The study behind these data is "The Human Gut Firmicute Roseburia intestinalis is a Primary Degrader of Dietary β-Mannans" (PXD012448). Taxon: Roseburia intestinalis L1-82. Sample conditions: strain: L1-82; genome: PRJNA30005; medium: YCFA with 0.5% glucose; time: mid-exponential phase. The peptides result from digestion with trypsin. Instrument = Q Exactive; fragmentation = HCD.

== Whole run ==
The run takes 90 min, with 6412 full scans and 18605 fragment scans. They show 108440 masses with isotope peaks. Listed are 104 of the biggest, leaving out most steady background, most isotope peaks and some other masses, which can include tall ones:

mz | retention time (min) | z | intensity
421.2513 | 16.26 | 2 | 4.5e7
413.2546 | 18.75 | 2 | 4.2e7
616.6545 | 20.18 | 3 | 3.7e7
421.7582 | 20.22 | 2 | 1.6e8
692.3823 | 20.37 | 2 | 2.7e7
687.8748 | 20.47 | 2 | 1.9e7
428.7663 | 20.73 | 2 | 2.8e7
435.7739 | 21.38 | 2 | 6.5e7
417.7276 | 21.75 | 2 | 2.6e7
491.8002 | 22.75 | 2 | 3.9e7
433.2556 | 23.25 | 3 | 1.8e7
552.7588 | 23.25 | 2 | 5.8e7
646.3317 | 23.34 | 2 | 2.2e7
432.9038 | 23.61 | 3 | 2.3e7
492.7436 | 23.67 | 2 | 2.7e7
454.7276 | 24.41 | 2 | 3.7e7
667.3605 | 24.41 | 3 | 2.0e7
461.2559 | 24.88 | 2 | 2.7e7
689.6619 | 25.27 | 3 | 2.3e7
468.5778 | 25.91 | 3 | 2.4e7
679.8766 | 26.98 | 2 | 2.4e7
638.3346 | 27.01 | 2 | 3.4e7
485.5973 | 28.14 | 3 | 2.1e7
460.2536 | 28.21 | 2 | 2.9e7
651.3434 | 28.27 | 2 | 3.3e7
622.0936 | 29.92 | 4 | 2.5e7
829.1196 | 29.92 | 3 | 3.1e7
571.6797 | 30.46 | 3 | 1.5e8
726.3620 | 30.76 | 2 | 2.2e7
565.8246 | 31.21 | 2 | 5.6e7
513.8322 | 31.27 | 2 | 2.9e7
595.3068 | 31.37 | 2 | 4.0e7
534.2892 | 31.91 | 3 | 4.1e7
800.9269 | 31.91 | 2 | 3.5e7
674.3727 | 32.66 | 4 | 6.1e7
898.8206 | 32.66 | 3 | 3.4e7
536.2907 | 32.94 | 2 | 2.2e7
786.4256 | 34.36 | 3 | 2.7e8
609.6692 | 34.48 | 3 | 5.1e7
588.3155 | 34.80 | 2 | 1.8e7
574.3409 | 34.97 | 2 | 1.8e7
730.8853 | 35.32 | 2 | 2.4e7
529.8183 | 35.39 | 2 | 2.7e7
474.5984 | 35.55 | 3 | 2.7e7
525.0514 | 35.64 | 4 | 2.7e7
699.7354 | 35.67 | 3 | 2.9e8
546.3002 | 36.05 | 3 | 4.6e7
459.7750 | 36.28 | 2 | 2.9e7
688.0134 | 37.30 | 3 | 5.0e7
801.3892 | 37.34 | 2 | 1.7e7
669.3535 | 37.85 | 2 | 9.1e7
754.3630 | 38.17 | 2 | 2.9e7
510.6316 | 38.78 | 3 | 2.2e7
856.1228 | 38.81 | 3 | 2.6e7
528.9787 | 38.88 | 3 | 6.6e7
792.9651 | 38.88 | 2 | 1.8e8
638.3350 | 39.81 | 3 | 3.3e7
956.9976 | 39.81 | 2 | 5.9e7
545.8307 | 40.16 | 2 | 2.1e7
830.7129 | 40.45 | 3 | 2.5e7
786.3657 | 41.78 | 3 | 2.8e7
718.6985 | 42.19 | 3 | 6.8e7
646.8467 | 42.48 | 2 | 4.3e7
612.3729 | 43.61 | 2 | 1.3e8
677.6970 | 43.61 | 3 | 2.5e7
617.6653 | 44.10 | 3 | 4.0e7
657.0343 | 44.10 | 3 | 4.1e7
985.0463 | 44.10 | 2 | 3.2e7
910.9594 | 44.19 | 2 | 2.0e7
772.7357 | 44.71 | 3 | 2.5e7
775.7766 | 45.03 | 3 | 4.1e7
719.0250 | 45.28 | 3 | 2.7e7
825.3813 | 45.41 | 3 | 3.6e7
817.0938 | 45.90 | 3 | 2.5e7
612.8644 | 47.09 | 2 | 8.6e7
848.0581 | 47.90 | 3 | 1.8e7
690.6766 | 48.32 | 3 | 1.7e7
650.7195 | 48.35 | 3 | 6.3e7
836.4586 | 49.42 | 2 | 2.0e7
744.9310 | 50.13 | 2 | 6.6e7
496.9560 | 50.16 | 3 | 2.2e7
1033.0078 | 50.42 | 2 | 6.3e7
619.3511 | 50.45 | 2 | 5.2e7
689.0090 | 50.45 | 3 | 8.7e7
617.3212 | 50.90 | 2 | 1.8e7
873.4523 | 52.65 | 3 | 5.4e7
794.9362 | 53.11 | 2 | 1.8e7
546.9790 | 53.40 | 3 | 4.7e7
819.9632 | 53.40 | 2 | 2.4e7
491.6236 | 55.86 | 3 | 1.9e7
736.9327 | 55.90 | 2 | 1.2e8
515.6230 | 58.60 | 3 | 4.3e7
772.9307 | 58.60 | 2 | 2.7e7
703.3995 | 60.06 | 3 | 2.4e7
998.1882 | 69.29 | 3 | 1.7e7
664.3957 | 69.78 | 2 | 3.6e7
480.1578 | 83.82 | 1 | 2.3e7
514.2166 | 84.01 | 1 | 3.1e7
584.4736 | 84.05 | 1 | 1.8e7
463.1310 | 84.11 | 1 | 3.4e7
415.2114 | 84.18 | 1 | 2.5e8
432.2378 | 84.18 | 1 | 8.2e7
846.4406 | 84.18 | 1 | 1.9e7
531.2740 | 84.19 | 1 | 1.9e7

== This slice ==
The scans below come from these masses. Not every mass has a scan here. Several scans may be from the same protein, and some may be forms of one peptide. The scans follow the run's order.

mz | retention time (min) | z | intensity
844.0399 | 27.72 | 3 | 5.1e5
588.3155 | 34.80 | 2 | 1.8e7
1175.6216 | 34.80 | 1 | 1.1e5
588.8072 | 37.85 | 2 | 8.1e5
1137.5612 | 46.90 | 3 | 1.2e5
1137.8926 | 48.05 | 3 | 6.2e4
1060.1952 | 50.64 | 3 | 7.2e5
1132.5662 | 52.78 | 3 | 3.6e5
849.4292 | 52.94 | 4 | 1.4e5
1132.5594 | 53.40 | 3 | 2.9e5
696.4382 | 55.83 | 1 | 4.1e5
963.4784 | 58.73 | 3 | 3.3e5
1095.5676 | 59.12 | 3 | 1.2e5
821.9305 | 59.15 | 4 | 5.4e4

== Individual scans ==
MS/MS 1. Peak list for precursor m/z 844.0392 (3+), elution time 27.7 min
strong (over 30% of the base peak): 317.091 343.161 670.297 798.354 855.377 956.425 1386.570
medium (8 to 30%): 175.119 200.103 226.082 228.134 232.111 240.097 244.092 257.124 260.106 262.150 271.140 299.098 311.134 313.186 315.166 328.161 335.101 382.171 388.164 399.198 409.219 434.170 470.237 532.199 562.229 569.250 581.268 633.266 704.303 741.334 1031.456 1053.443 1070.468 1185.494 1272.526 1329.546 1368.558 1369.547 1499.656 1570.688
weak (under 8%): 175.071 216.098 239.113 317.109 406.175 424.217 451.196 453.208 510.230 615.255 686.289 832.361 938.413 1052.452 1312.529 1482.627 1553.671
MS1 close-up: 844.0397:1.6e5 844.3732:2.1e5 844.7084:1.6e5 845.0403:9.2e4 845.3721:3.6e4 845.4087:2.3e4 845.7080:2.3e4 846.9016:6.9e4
Candidate sequences:
#1 SSC[Carbamidomethyl]VQAAQQALGGSDNTGGATC[Carbamidomethyl]FSR	confident
Source protein: SH3 domain protein (sleB_3, C7G5R8)
Peaks accounted for:
- b2, 175.071
- y1, 175.119
- int(QA), 200.103
- int(NT), 216.098
- int(VQ), 228.134
- int(C[Carbamidomethyl]V-CO), 232.111
- int(QQ), 257.124
- int(C[Carbamidomethyl]V), 260.106
- y2, 262.150
- int(QAA), 271.140
- int(SDN-H2O), 299.098
- int(QAL), 313.186
- int(LGGS), 315.166
- b3-H2O, 317.091
- int(SDN), 317.109
- int(AQQ), 328.161
- b3, 335.101
- int(C[Carbamidomethyl]VQ), 388.164
- int(QAAQ), 399.198
- a4, 406.175
- y3, 409.219
- b4, 434.170
- b5, 562.229
- y4, 569.250
- b6-H2O, 615.255
- b6, 633.266
- y5, 670.297
- b7-H2O, 686.289
- b7, 704.303
- y6, 741.334
- y7, 798.354
- b8, 832.361
- y8, 855.377
- y9-H2O, 938.413
- y9, 956.425
- b10, 1031.456
- y10-H2O, 1052.452
- y10-NH3, 1053.443
- y10, 1070.468
- y11, 1185.494
- y12, 1272.526
- y13-NH3, 1312.529
- y13, 1329.546
- y14-H2O, 1368.558
- y14-NH3, 1369.547
- y14, 1386.570
- y15-NH3, 1482.627
- y15, 1499.656
- y16-NH3, 1553.671
- y16, 1570.688

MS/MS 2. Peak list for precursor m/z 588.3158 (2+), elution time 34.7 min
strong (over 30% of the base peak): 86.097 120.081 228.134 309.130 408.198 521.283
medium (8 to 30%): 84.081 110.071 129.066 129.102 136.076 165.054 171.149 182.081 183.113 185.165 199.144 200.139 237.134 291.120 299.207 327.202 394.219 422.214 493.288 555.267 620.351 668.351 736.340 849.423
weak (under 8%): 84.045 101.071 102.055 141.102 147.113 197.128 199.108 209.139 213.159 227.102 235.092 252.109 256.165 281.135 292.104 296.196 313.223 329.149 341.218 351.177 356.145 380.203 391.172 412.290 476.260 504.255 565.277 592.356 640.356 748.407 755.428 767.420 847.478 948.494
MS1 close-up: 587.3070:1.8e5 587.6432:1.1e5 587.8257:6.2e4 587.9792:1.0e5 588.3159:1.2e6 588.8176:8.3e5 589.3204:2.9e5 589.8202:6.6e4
Candidate sequences:
#1 AGVVIGNHVFY	confident
Source protein: SH3 domain protein (sleB_3, C7G5R8)
Peaks accounted for:
- imm L/I, 86.097
- a2, 101.071
- imm H, 110.071
- imm F, 120.081
- b2, 129.066
- imm Y, 136.076
- int(VV-CO), 171.149
- y1, 182.081
- int(VI-CO), 185.165
- int(VV), 199.144
- a3, 200.139
- int(HV-CO), 209.139
- int(VI), 213.159
- b3, 228.134
- int(HV), 237.134
- int(NH), 252.109
- int(GVV), 256.165
- a4, 299.207
- int(GNH), 309.130
- b4, 327.202
- y2, 329.149
- int(NHV), 351.177
- int(GNHV), 408.198
- int(IGNH), 422.214
- y4, 565.277
- y6, 736.340
- b8, 748.407
- b9, 847.478
- y7, 849.423
- y8, 948.494

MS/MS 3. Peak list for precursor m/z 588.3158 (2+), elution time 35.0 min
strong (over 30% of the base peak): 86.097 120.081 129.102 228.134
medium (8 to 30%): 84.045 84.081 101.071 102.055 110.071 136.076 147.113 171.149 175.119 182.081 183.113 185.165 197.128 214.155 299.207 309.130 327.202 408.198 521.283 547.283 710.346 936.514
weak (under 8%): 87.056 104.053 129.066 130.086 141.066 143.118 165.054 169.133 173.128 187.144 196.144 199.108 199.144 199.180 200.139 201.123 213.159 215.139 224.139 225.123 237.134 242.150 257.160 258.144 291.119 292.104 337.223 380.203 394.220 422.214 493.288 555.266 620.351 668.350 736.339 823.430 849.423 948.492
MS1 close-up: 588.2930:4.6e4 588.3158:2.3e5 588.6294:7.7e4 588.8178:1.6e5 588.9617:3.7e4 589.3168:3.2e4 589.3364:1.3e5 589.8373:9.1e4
The same precursor as scan 2 and at about the same time. The peaks in common include scan 2's b2, b3, b4, y1, y6, y7 and y8.
Candidate sequences:
#1 AGVVIGNHVFY	confident
Source protein: SH3 domain protein (sleB_3, C7G5R8)
Peaks accounted for:
- imm L/I, 86.097
- imm N, 87.056
- a2, 101.071
- imm H, 110.071
- imm F, 120.081
- b2, 129.066
- imm Y, 136.076
- int(VV-CO), 171.149
- y1, 182.081
- int(VI-CO), 185.165
- int(VV), 199.144
- a3, 200.139
- int(VI), 213.159
- b3, 228.134
- int(HV), 237.134
- a4, 299.207
- int(GNH), 309.130
- b4, 327.202
- int(GNHV), 408.198
- int(IGNH), 422.214
- y6, 736.339
- y7, 849.423
- y8, 948.492

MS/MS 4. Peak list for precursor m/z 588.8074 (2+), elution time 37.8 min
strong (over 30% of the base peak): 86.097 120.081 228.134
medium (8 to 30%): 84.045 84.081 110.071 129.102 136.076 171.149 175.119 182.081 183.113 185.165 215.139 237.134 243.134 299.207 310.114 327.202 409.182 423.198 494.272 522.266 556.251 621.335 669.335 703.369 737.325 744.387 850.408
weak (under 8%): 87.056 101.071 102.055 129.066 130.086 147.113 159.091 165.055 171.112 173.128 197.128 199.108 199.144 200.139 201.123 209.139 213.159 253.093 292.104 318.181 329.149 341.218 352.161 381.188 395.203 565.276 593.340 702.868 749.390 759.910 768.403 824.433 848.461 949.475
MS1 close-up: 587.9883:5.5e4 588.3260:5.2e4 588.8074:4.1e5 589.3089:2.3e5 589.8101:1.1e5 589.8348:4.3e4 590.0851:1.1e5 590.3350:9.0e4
Compared with scan 2, the neutral mass is about 0.98 Da heavier. Recurring here: that scan's b2, b3, b4, y1, y2 and y4. Shifted by that mass: that scan's b8 to 749.390, b9 to 848.461, y6 to 737.325, y7 to 850.408, y8 to 949.475.
Candidate sequences:
#1 AGVVIGN[Deamidated]HVFY	confident
Source protein: SH3 domain protein (sleB_3, C7G5R8)
Peaks accounted for:
- imm L/I, 86.097
- a2, 101.071
- imm H, 110.071
- imm F, 120.081
- b2, 129.066
- imm Y, 136.076
- int(IG), 171.112
- int(VV-CO), 171.149
- y1, 182.081
- int(VI-CO), 185.165
- int(VV), 199.144
- a3, 200.139
- int(HV-CO), 209.139
- int(VI), 213.159
- b3, 228.134
- int(HV), 237.134
- int(N[Deamidated]H), 253.093
- a4, 299.207
- int(GN[Deamidated]H), 310.114
- b4, 327.202
- y2, 329.149
- int(N[Deamidated]HV), 352.161
- int(GN[Deamidated]HV), 409.182
- int(IGN[Deamidated]H), 423.198
- y4, 565.276
- y6, 737.325
- b8, 749.390
- b9, 848.461
- y7, 850.408
- y8, 949.475

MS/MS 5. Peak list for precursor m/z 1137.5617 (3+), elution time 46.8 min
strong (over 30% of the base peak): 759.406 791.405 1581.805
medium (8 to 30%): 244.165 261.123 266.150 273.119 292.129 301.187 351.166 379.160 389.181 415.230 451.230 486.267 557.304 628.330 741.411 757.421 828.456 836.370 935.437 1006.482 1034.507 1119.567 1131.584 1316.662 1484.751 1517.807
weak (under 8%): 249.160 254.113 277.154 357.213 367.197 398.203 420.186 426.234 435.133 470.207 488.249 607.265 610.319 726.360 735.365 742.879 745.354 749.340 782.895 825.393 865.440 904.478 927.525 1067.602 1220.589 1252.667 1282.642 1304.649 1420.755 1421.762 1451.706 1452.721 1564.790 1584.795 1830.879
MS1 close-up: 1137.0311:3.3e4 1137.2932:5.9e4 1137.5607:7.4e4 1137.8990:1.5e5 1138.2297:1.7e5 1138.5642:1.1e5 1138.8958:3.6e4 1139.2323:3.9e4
Candidate sequences:
#1 SGAYPSSISGVIYQSGQFPPAGQGM[Oxidation]VASIAANGPK	fairly confident
Source protein: SH3 domain protein (sleB_3, C7G5R8)
Peaks accounted for:
- y2, 244.165
- int(IY-CO), 249.160
- int(YP), 261.123
- int(PPA), 266.150
- int(QSG), 273.119
- int(IY), 277.154
- int(YQ), 292.129
- y3, 301.187
- a4, 351.166
- int(ISGV), 357.213
- b4, 379.160
- int(GAYP), 389.181
- y4-NH3, 398.203
- y4, 415.230
- int(SGQF), 420.186
- int(PPAGQ), 451.230
- y5, 486.267
- y6, 557.304
- y16^2, 742.879
- b8-H2O, 745.354
- y8, 757.421
- y17-CH4SO^2, 759.406
- y17-NH3^2, 782.895
- y17^2, 791.405
- y9, 828.456
- y10, 927.525
- b11, 1006.482
- b12, 1119.567
- y12, 1131.584
- y14-CH4SO, 1252.667
- y14, 1316.662
- y16-CH4SO, 1420.755
- y16-CH4SO+i, 1421.762
- y16, 1484.751
- y17-CH4SO, 1517.807
- y17-NH3, 1564.790
- y17, 1581.805

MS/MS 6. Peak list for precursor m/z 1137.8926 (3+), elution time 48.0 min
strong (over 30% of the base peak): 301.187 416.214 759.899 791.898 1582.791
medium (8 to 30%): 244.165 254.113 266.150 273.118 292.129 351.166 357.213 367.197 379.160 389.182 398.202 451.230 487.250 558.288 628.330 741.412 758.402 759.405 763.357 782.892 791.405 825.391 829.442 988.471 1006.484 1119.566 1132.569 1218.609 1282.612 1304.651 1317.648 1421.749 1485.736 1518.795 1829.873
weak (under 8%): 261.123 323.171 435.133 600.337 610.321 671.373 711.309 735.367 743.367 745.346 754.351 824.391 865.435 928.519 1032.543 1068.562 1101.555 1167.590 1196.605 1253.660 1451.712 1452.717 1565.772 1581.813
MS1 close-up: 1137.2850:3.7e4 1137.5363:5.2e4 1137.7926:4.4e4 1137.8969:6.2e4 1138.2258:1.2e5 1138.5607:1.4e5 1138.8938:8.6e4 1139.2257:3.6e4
Relative to scan 5, the neutral mass is about 0.99 Da heavier. The peaks in common include scan 5's b4, b11, b12, y2 and y3. Moved by the same mass: that scan's y4 to 416.214, y5 to 487.250, y6 to 558.288, y8 to 758.402, y9 to 829.442.
Candidate sequences:
#1 SGAYPSSISGVIYQSGQFPPAGQGM[Oxidation]VASIAAN[Deamidated]GPK	confident
Source protein: SH3 domain protein (sleB_3, C7G5R8)
Peaks accounted for:
- y2, 244.165
- int(YP), 261.123
- int(PPA), 266.150
- int(QSG), 273.118
- int(YQ), 292.129
- y3, 301.187
- int(PPAG), 323.171
- a4, 351.166
- int(ISGV), 357.213
- b4, 379.160
- int(GAYP), 389.182
- y4-H2O, 398.202
- y4, 416.214
- int(PPAGQ), 451.230
- y5, 487.250
- y6, 558.288
- y7, 671.373
- a8, 735.367
- y16^2, 743.367
- b8-H2O, 745.346
- y8, 758.402
- y17-CH4SO^2, 759.899
- b8, 763.357
- y17-H2O^2, 782.892
- y17^2, 791.898
- y9, 829.442
- y18^2, 865.435
- y10, 928.519
- b11-H2O, 988.471
- b11, 1006.484
- y12-CH4SO, 1068.562
- b12-H2O, 1101.555
- b12, 1119.566
- y12, 1132.569
- y14, 1317.648
- y16, 1485.736
- y17-CH4SO, 1518.795
- y17-NH3, 1565.772
- y17, 1582.791
- b18, 1829.873

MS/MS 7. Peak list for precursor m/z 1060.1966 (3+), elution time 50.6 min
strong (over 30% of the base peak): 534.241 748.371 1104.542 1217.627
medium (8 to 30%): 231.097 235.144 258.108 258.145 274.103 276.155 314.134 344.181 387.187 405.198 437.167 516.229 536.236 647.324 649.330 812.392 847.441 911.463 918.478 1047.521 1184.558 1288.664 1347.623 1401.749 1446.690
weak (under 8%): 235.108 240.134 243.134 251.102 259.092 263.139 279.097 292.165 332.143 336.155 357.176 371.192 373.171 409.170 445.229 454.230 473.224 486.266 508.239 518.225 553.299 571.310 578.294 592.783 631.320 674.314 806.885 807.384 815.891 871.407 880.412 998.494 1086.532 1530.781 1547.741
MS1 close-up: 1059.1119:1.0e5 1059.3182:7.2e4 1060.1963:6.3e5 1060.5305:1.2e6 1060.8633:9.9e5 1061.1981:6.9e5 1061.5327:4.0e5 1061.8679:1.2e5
Candidate sequences:
#1 YKGQTAYVSADYVTTELALGEAVTIEEEK	confident
Source protein: SH3 domain protein (sleB_3, C7G5R8)
Peaks accounted for:
- int(TE), 231.097
- int(AY), 235.108
- int(YV-CO), 235.144
- int(EL), 243.134
- int(DY-CO), 251.102
- int(GEA), 258.108
- y2-H2O, 258.145
- int(EE), 259.092
- int(YV), 263.139
- int(SAD), 274.103
- y2, 276.155
- int(DY), 279.097
- b2, 292.165
- int(TTE-H2O), 314.134
- int(TTE), 332.143
- int(TAY), 336.155
- int(TEL), 344.181
- int(GEAV), 357.176
- int(ALGE), 371.192
- int(VSAD), 373.171
- y3-H2O, 387.187
- y3, 405.198
- int(SADY), 437.167
- int(TTEL), 445.229
- int(TIEE), 473.224
- y4-H2O, 516.229
- y4, 534.241
- b5, 578.294
- b11^2, 592.783
- b6-H2O, 631.320
- y5, 647.324
- b6, 649.330
- b12^2, 674.314
- y6, 748.371
- b7, 812.392
- b15-H2O^2, 815.891
- y7, 847.441
- b16-H2O^2, 880.412
- b8, 911.463
- y8, 918.478
- b9, 998.494
- y9, 1047.521
- y10-H2O, 1086.532
- y10, 1104.542
- b11, 1184.558
- y11, 1217.627
- y12, 1288.664
- b12, 1347.623
- y13, 1401.749
- b13, 1446.690
- y14, 1530.781
- b14, 1547.741

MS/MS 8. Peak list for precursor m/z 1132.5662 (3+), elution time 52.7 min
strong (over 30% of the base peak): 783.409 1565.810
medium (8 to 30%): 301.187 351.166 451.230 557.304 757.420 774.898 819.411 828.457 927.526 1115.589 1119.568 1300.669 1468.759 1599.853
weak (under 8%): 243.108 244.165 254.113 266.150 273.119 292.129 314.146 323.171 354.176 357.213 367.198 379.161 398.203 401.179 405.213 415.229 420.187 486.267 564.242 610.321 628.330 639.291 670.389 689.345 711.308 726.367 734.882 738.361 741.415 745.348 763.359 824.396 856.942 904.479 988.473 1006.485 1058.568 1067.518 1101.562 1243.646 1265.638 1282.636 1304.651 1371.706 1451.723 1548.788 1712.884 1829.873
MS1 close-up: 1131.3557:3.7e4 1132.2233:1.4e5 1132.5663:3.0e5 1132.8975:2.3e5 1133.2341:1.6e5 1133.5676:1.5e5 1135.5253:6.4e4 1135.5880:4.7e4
Candidate sequences:
#1 SGAYPSSISGVIYQSGQFPPAGQGMVASIAANGPK at M+1	confident
Source protein: SH3 domain protein (sleB_3, C7G5R8)
Peaks accounted for:
- int(GQG), 243.108
- y2, 244.165
- int(PPA), 266.150
- int(QSG), 273.119
- int(YQ), 292.129
- y3, 301.187
- int(AGQG), 314.146
- int(PPAG), 323.171
- a4, 351.166
- int(PAGQ), 354.176
- int(ISGV), 357.213
- b4, 379.161
- y4-NH3, 398.203
- int(QSGQ), 401.179
- int(IYQ), 405.213
- y4, 415.229
- int(SGQF), 420.187
- int(PPAGQ), 451.230
- y5, 486.267
- y6, 557.304
- y7, 670.389
- y16-NH3^2, 726.367
- y16^2, 734.882
- b8-H2O, 745.348
- y8, 757.420
- b8, 763.359
- y17-NH3^2, 774.898
- y17^2, 783.409
- y9, 828.457
- y18^2, 856.942
- y10, 927.526
- b11-H2O, 988.473
- b11, 1006.485
- y11, 1058.568
- b12-H2O, 1101.562
- y12, 1115.589
- b12, 1119.568
- y13, 1243.646
- b13, 1282.636
- y14, 1300.669
- y15, 1371.706
- y16-NH3, 1451.723
- y16, 1468.759
- y17-NH3, 1548.788
- y17, 1565.810
- y18, 1712.884
- b18, 1829.873

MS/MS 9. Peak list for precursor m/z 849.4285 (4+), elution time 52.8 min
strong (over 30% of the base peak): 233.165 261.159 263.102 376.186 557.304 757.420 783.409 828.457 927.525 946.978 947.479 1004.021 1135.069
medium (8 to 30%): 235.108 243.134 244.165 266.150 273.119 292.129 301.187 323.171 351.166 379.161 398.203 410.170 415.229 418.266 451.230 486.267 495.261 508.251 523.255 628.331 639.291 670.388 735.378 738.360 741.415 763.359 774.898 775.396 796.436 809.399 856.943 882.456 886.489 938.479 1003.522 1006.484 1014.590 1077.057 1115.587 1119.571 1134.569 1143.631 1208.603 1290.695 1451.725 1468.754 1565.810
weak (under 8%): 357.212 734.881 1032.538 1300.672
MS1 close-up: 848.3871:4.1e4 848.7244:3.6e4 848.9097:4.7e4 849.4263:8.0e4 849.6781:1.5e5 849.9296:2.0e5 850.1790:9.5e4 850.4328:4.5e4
Relative to scan 5, this peptide measures about 15.98 Da lighter. The peaks in common include that scan's y2, y3, y4, y5, y6, y8, y9 and y10. Shifted by that mass, divided by the ion's charge: scan 5's y12 to 1115.587, y14 to 1300.672, y16 to 1468.754, y16^2 to 734.881, y17 to 1565.810.
Candidate sequences:
#1 SGAYPSSISGVIYQSGQFPPAGQGMVASIAANGPK	confident
Source protein: SH3 domain protein (sleB_3, C7G5R8)
Peaks accounted for:
- y2, 244.165
- int(PPA), 266.150
- int(QSG), 273.119
- int(GAY), 292.129
- y3, 301.187
- int(PPAG), 323.171
- a4, 351.166
- int(ISGV), 357.212
- b4, 379.161
- y4-NH3, 398.203
- y4, 415.229
- int(PPAGQ), 451.230
- y5, 486.267
- int(PPAGQG), 508.251
- y6, 557.304
- y7, 670.388
- y16^2, 734.881
- y16^2+i, 735.378
- y8, 757.420
- b8, 763.359
- y17-NH3^2, 774.898
- y17-NH3^2+i, 775.396
- y17^2, 783.409
- y9, 828.457
- y18^2, 856.943
- y10, 927.525
- b11, 1006.484
- y12, 1115.587
- b12, 1119.571
- y14, 1300.672
- y16-NH3, 1451.725
- y16, 1468.754
- y17, 1565.810

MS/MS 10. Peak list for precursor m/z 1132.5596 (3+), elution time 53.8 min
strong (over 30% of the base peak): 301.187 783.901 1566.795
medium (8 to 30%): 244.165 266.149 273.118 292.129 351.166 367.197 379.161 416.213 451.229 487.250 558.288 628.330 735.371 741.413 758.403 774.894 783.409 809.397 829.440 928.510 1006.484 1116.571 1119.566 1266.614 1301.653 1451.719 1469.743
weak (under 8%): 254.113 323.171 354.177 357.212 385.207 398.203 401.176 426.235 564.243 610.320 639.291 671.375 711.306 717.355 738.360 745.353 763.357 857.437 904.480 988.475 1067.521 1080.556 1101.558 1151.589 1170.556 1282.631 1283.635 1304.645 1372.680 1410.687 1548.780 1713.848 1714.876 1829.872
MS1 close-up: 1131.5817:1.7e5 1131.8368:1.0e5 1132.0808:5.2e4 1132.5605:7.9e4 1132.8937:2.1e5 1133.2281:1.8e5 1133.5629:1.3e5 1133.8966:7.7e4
Against scan 9, the neutral mass is about 0.97 Da heavier. The peaks in common include that scan's b4, b8, b11, b12, y2 and y3. Shifted by that mass: that scan's y5 to 487.250, y6 to 558.288, y7 to 671.375, y8 to 758.403, y9 to 829.440.
Candidate sequences:
#1 SGAYPSSISGVIYQSGQFPPAGQGMVASIAAN[Deamidated]GPK	confident
Source protein: SH3 domain protein (sleB_3, C7G5R8)
Peaks accounted for:
- y2, 244.165
- int(PPA), 266.149
- int(QSG), 273.118
- int(YQ), 292.129
- y3, 301.187
- int(PPAG), 323.171
- a4, 351.166
- int(PAGQ), 354.177
- int(ISGV), 357.212
- b4, 379.161
- int(PSSI), 385.207
- y4-H2O, 398.203
- int(QSGQ), 401.176
- y4, 416.213
- int(PPAGQ), 451.229
- y5, 487.250
- y6, 558.288
- y7, 671.375
- y16^2, 735.371
- b8-H2O, 745.353
- y8, 758.403
- b8, 763.357
- y17-H2O^2, 774.894
- y17^2, 783.901
- y9, 829.440
- y18^2, 857.437
- y10, 928.510
- b11-H2O, 988.475
- b11, 1006.484
- b12-H2O, 1101.558
- y12, 1116.571
- b12, 1119.566
- b13, 1282.631
- y14-H2O, 1283.635
- y14, 1301.653
- y15, 1372.680
- b14, 1410.687
- y16-H2O, 1451.719
- y16, 1469.743
- y17-H2O, 1548.780
- y17, 1566.795
- y18, 1713.848
- b18, 1829.872

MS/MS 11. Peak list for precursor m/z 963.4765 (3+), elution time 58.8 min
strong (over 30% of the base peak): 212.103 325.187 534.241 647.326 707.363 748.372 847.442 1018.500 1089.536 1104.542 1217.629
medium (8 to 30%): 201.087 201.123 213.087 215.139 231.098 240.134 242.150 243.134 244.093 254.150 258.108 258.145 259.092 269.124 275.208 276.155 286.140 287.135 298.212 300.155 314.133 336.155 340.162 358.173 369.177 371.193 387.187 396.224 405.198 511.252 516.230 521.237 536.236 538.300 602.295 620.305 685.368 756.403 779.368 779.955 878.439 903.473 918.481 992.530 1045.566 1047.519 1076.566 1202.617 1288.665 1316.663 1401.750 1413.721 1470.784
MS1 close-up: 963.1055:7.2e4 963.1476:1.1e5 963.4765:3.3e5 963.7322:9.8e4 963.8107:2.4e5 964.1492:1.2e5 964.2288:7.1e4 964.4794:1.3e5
Candidate sequences:
#1 GQTAYVSADYVTTELALGEAVTIEEEK at M+1	confident
Source protein: SH3 domain protein (sleB_3, C7G5R8)
Peaks accounted for:
- int(EA), 201.087
- int(VT), 201.123
- int(TE-H2O), 213.087
- int(TI), 215.139
- int(TE), 231.098
- int(ALG), 242.150
- int(EL), 243.134
- int(GEA), 258.108
- y2-H2O, 258.145
- int(EE), 259.092
- b3-H2O, 269.124
- y2, 276.155
- b3, 287.135
- int(LAL), 298.212
- int(LGE), 300.155
- int(TAY), 336.155
- b4-H2O, 340.162
- b4, 358.173
- int(ALGE), 371.193
- y3-H2O, 387.187
- y3, 405.198
- y4-H2O, 516.230
- b5, 521.237
- y4, 534.241
- b6-H2O, 602.295
- b6, 620.305
- y5, 647.326
- y6, 748.372
- y7, 847.442
- y8, 918.481
- y9, 1047.519
- y10, 1104.542
- y11, 1217.629
- y12, 1288.665
- y13, 1401.750

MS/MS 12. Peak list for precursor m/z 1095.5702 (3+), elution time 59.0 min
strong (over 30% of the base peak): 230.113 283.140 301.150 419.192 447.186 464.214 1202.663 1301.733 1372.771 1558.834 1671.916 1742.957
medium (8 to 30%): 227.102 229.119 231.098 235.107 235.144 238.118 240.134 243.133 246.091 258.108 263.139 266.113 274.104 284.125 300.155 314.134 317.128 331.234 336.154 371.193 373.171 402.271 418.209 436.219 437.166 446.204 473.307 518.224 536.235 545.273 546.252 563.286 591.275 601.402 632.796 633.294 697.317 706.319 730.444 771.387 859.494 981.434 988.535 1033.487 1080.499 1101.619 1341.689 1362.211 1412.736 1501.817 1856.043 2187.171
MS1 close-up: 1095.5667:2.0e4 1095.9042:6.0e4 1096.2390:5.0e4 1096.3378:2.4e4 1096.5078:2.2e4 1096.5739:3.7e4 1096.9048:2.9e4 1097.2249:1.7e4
Candidate sequences:
#1 QTAYVSADYVTTELALGEAVTIEEEKAALAK	confident
Source protein: SH3 domain protein (sleB_3, C7G5R8)
Peaks accounted for:
- b2, 230.113
- int(TE), 231.098
- int(AY), 235.107
- int(YV-CO), 235.144
- int(EL), 243.133
- int(GEA), 258.108
- int(YV), 263.139
- int(SAD), 274.104
- b3-H2O, 283.140
- b3-NH3, 284.125
- int(LGE), 300.155
- b3, 301.150
- y3, 331.234
- int(TAY), 336.154
- int(ALGE), 371.193
- int(VSAD), 373.171
- y4, 402.271
- a4, 436.219
- int(SADY), 437.166
- b4-H2O, 446.204
- b4-NH3, 447.186
- b4, 464.214
- y5, 473.307
- b5-H2O, 545.273
- b5-NH3, 546.252
- b5, 563.286
- y6, 601.402
- b6-NH3, 633.294
- y7, 730.444
- y8, 859.494
- b9-H2O, 981.434
- y9, 988.535
- b10-H2O, 1080.499
- y10, 1101.619
- y11, 1202.663
- y12, 1301.733
- y13, 1372.771
- y14, 1501.817
- y15, 1558.834
- y16, 1671.916
- y17, 1742.957
- y18, 1856.043
- y21, 2187.171

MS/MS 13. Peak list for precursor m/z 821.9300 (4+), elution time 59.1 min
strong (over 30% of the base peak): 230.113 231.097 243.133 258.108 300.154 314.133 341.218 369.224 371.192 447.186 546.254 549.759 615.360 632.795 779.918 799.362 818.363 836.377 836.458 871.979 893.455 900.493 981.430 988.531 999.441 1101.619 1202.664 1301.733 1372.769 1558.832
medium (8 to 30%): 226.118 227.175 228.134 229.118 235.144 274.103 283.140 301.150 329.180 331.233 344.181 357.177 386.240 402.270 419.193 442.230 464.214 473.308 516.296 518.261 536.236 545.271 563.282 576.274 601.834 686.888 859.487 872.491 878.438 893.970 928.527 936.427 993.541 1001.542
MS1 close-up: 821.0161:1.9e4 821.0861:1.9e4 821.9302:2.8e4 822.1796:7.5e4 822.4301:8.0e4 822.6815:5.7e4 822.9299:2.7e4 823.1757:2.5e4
Same neutral mass as scan 12, at another charge and at about the same time. The peaks in common include that scan's y5, y8, y9, y10, y11, y12, y13 and y15.
Candidate sequences:
#1 QTAYVSADYVTTELALGEAVTIEEEKAALAK	confident
Source protein: SH3 domain protein (sleB_3, C7G5R8)
Peaks accounted for:
- b2, 230.113
- int(TE), 231.097
- int(EL), 243.133
- int(GEA), 258.108
- int(SAD), 274.103
- b3-H2O, 283.140
- int(LGE), 300.154
- b3, 301.150
- int(EKA), 329.180
- y3, 331.233
- int(TEL), 344.181
- int(GEAV), 357.177
- int(ALGE), 371.192
- y4, 402.270
- b4-NH3, 447.186
- b4, 464.214
- y5, 473.308
- b5-H2O, 545.271
- b5-NH3, 546.254
- b5, 563.282
- y11^2, 601.834
- y13^2, 686.888
- y15^2, 779.918
- b8-H2O, 818.363
- b8, 836.377
- y16^2, 836.458
- y8, 859.487
- y17^2, 871.979
- y18^2, 928.527
- b9-H2O, 981.430
- y9, 988.531
- b9, 999.441
- y10, 1101.619
- y11, 1202.664
- y12, 1301.733
- y13, 1372.769
- y15, 1558.832

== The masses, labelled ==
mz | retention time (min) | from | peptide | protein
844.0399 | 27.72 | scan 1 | SSC[Carbamidomethyl]VQAAQQALGGSDNTGGATC[Carbamidomethyl]FSR | SH3 domain protein (C7G5R8)
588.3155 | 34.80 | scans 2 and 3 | AGVVIGNHVFY | SH3 domain protein (C7G5R8)
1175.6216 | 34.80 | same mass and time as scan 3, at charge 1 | AGVVIGNHVFY | SH3 domain protein (C7G5R8)
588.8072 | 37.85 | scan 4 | AGVVIGN[Deamidated]HVFY | SH3 domain protein (C7G5R8)
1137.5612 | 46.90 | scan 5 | SGAYPSSISGVIYQSGQFPPAGQGM[Oxidation]VASIAANGPK | SH3 domain protein (C7G5R8)
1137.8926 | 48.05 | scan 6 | SGAYPSSISGVIYQSGQFPPAGQGM[Oxidation]VASIAAN[Deamidated]GPK | SH3 domain protein (C7G5R8)
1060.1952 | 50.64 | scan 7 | YKGQTAYVSADYVTTELALGEAVTIEEEK | SH3 domain protein (C7G5R8)
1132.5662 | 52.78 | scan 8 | SGAYPSSISGVIYQSGQFPPAGQGMVASIAANGPK at M+1 | SH3 domain protein (C7G5R8)
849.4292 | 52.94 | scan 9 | SGAYPSSISGVIYQSGQFPPAGQGMVASIAANGPK | SH3 domain protein (C7G5R8)
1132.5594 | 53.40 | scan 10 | SGAYPSSISGVIYQSGQFPPAGQGMVASIAAN[Deamidated]GPK | SH3 domain protein (C7G5R8)
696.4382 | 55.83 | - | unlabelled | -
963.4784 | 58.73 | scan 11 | GQTAYVSADYVTTELALGEAVTIEEEK at M+1 | SH3 domain protein (C7G5R8)
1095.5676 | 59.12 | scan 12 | QTAYVSADYVTTELALGEAVTIEEEKAALAK | SH3 domain protein (C7G5R8)
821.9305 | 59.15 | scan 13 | QTAYVSADYVTTELALGEAVTIEEEKAALAK | SH3 domain protein (C7G5R8)

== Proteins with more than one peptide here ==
- Scans 1, 2, 3, 4, 5, 6, 7, 8, 9, 10, 11, 12 and 13: 6 peptides of SH3 domain protein (sleB_3, C7G5R8). These scans cover residues 301-334, 397-456 and 462-472 of its 472 residues.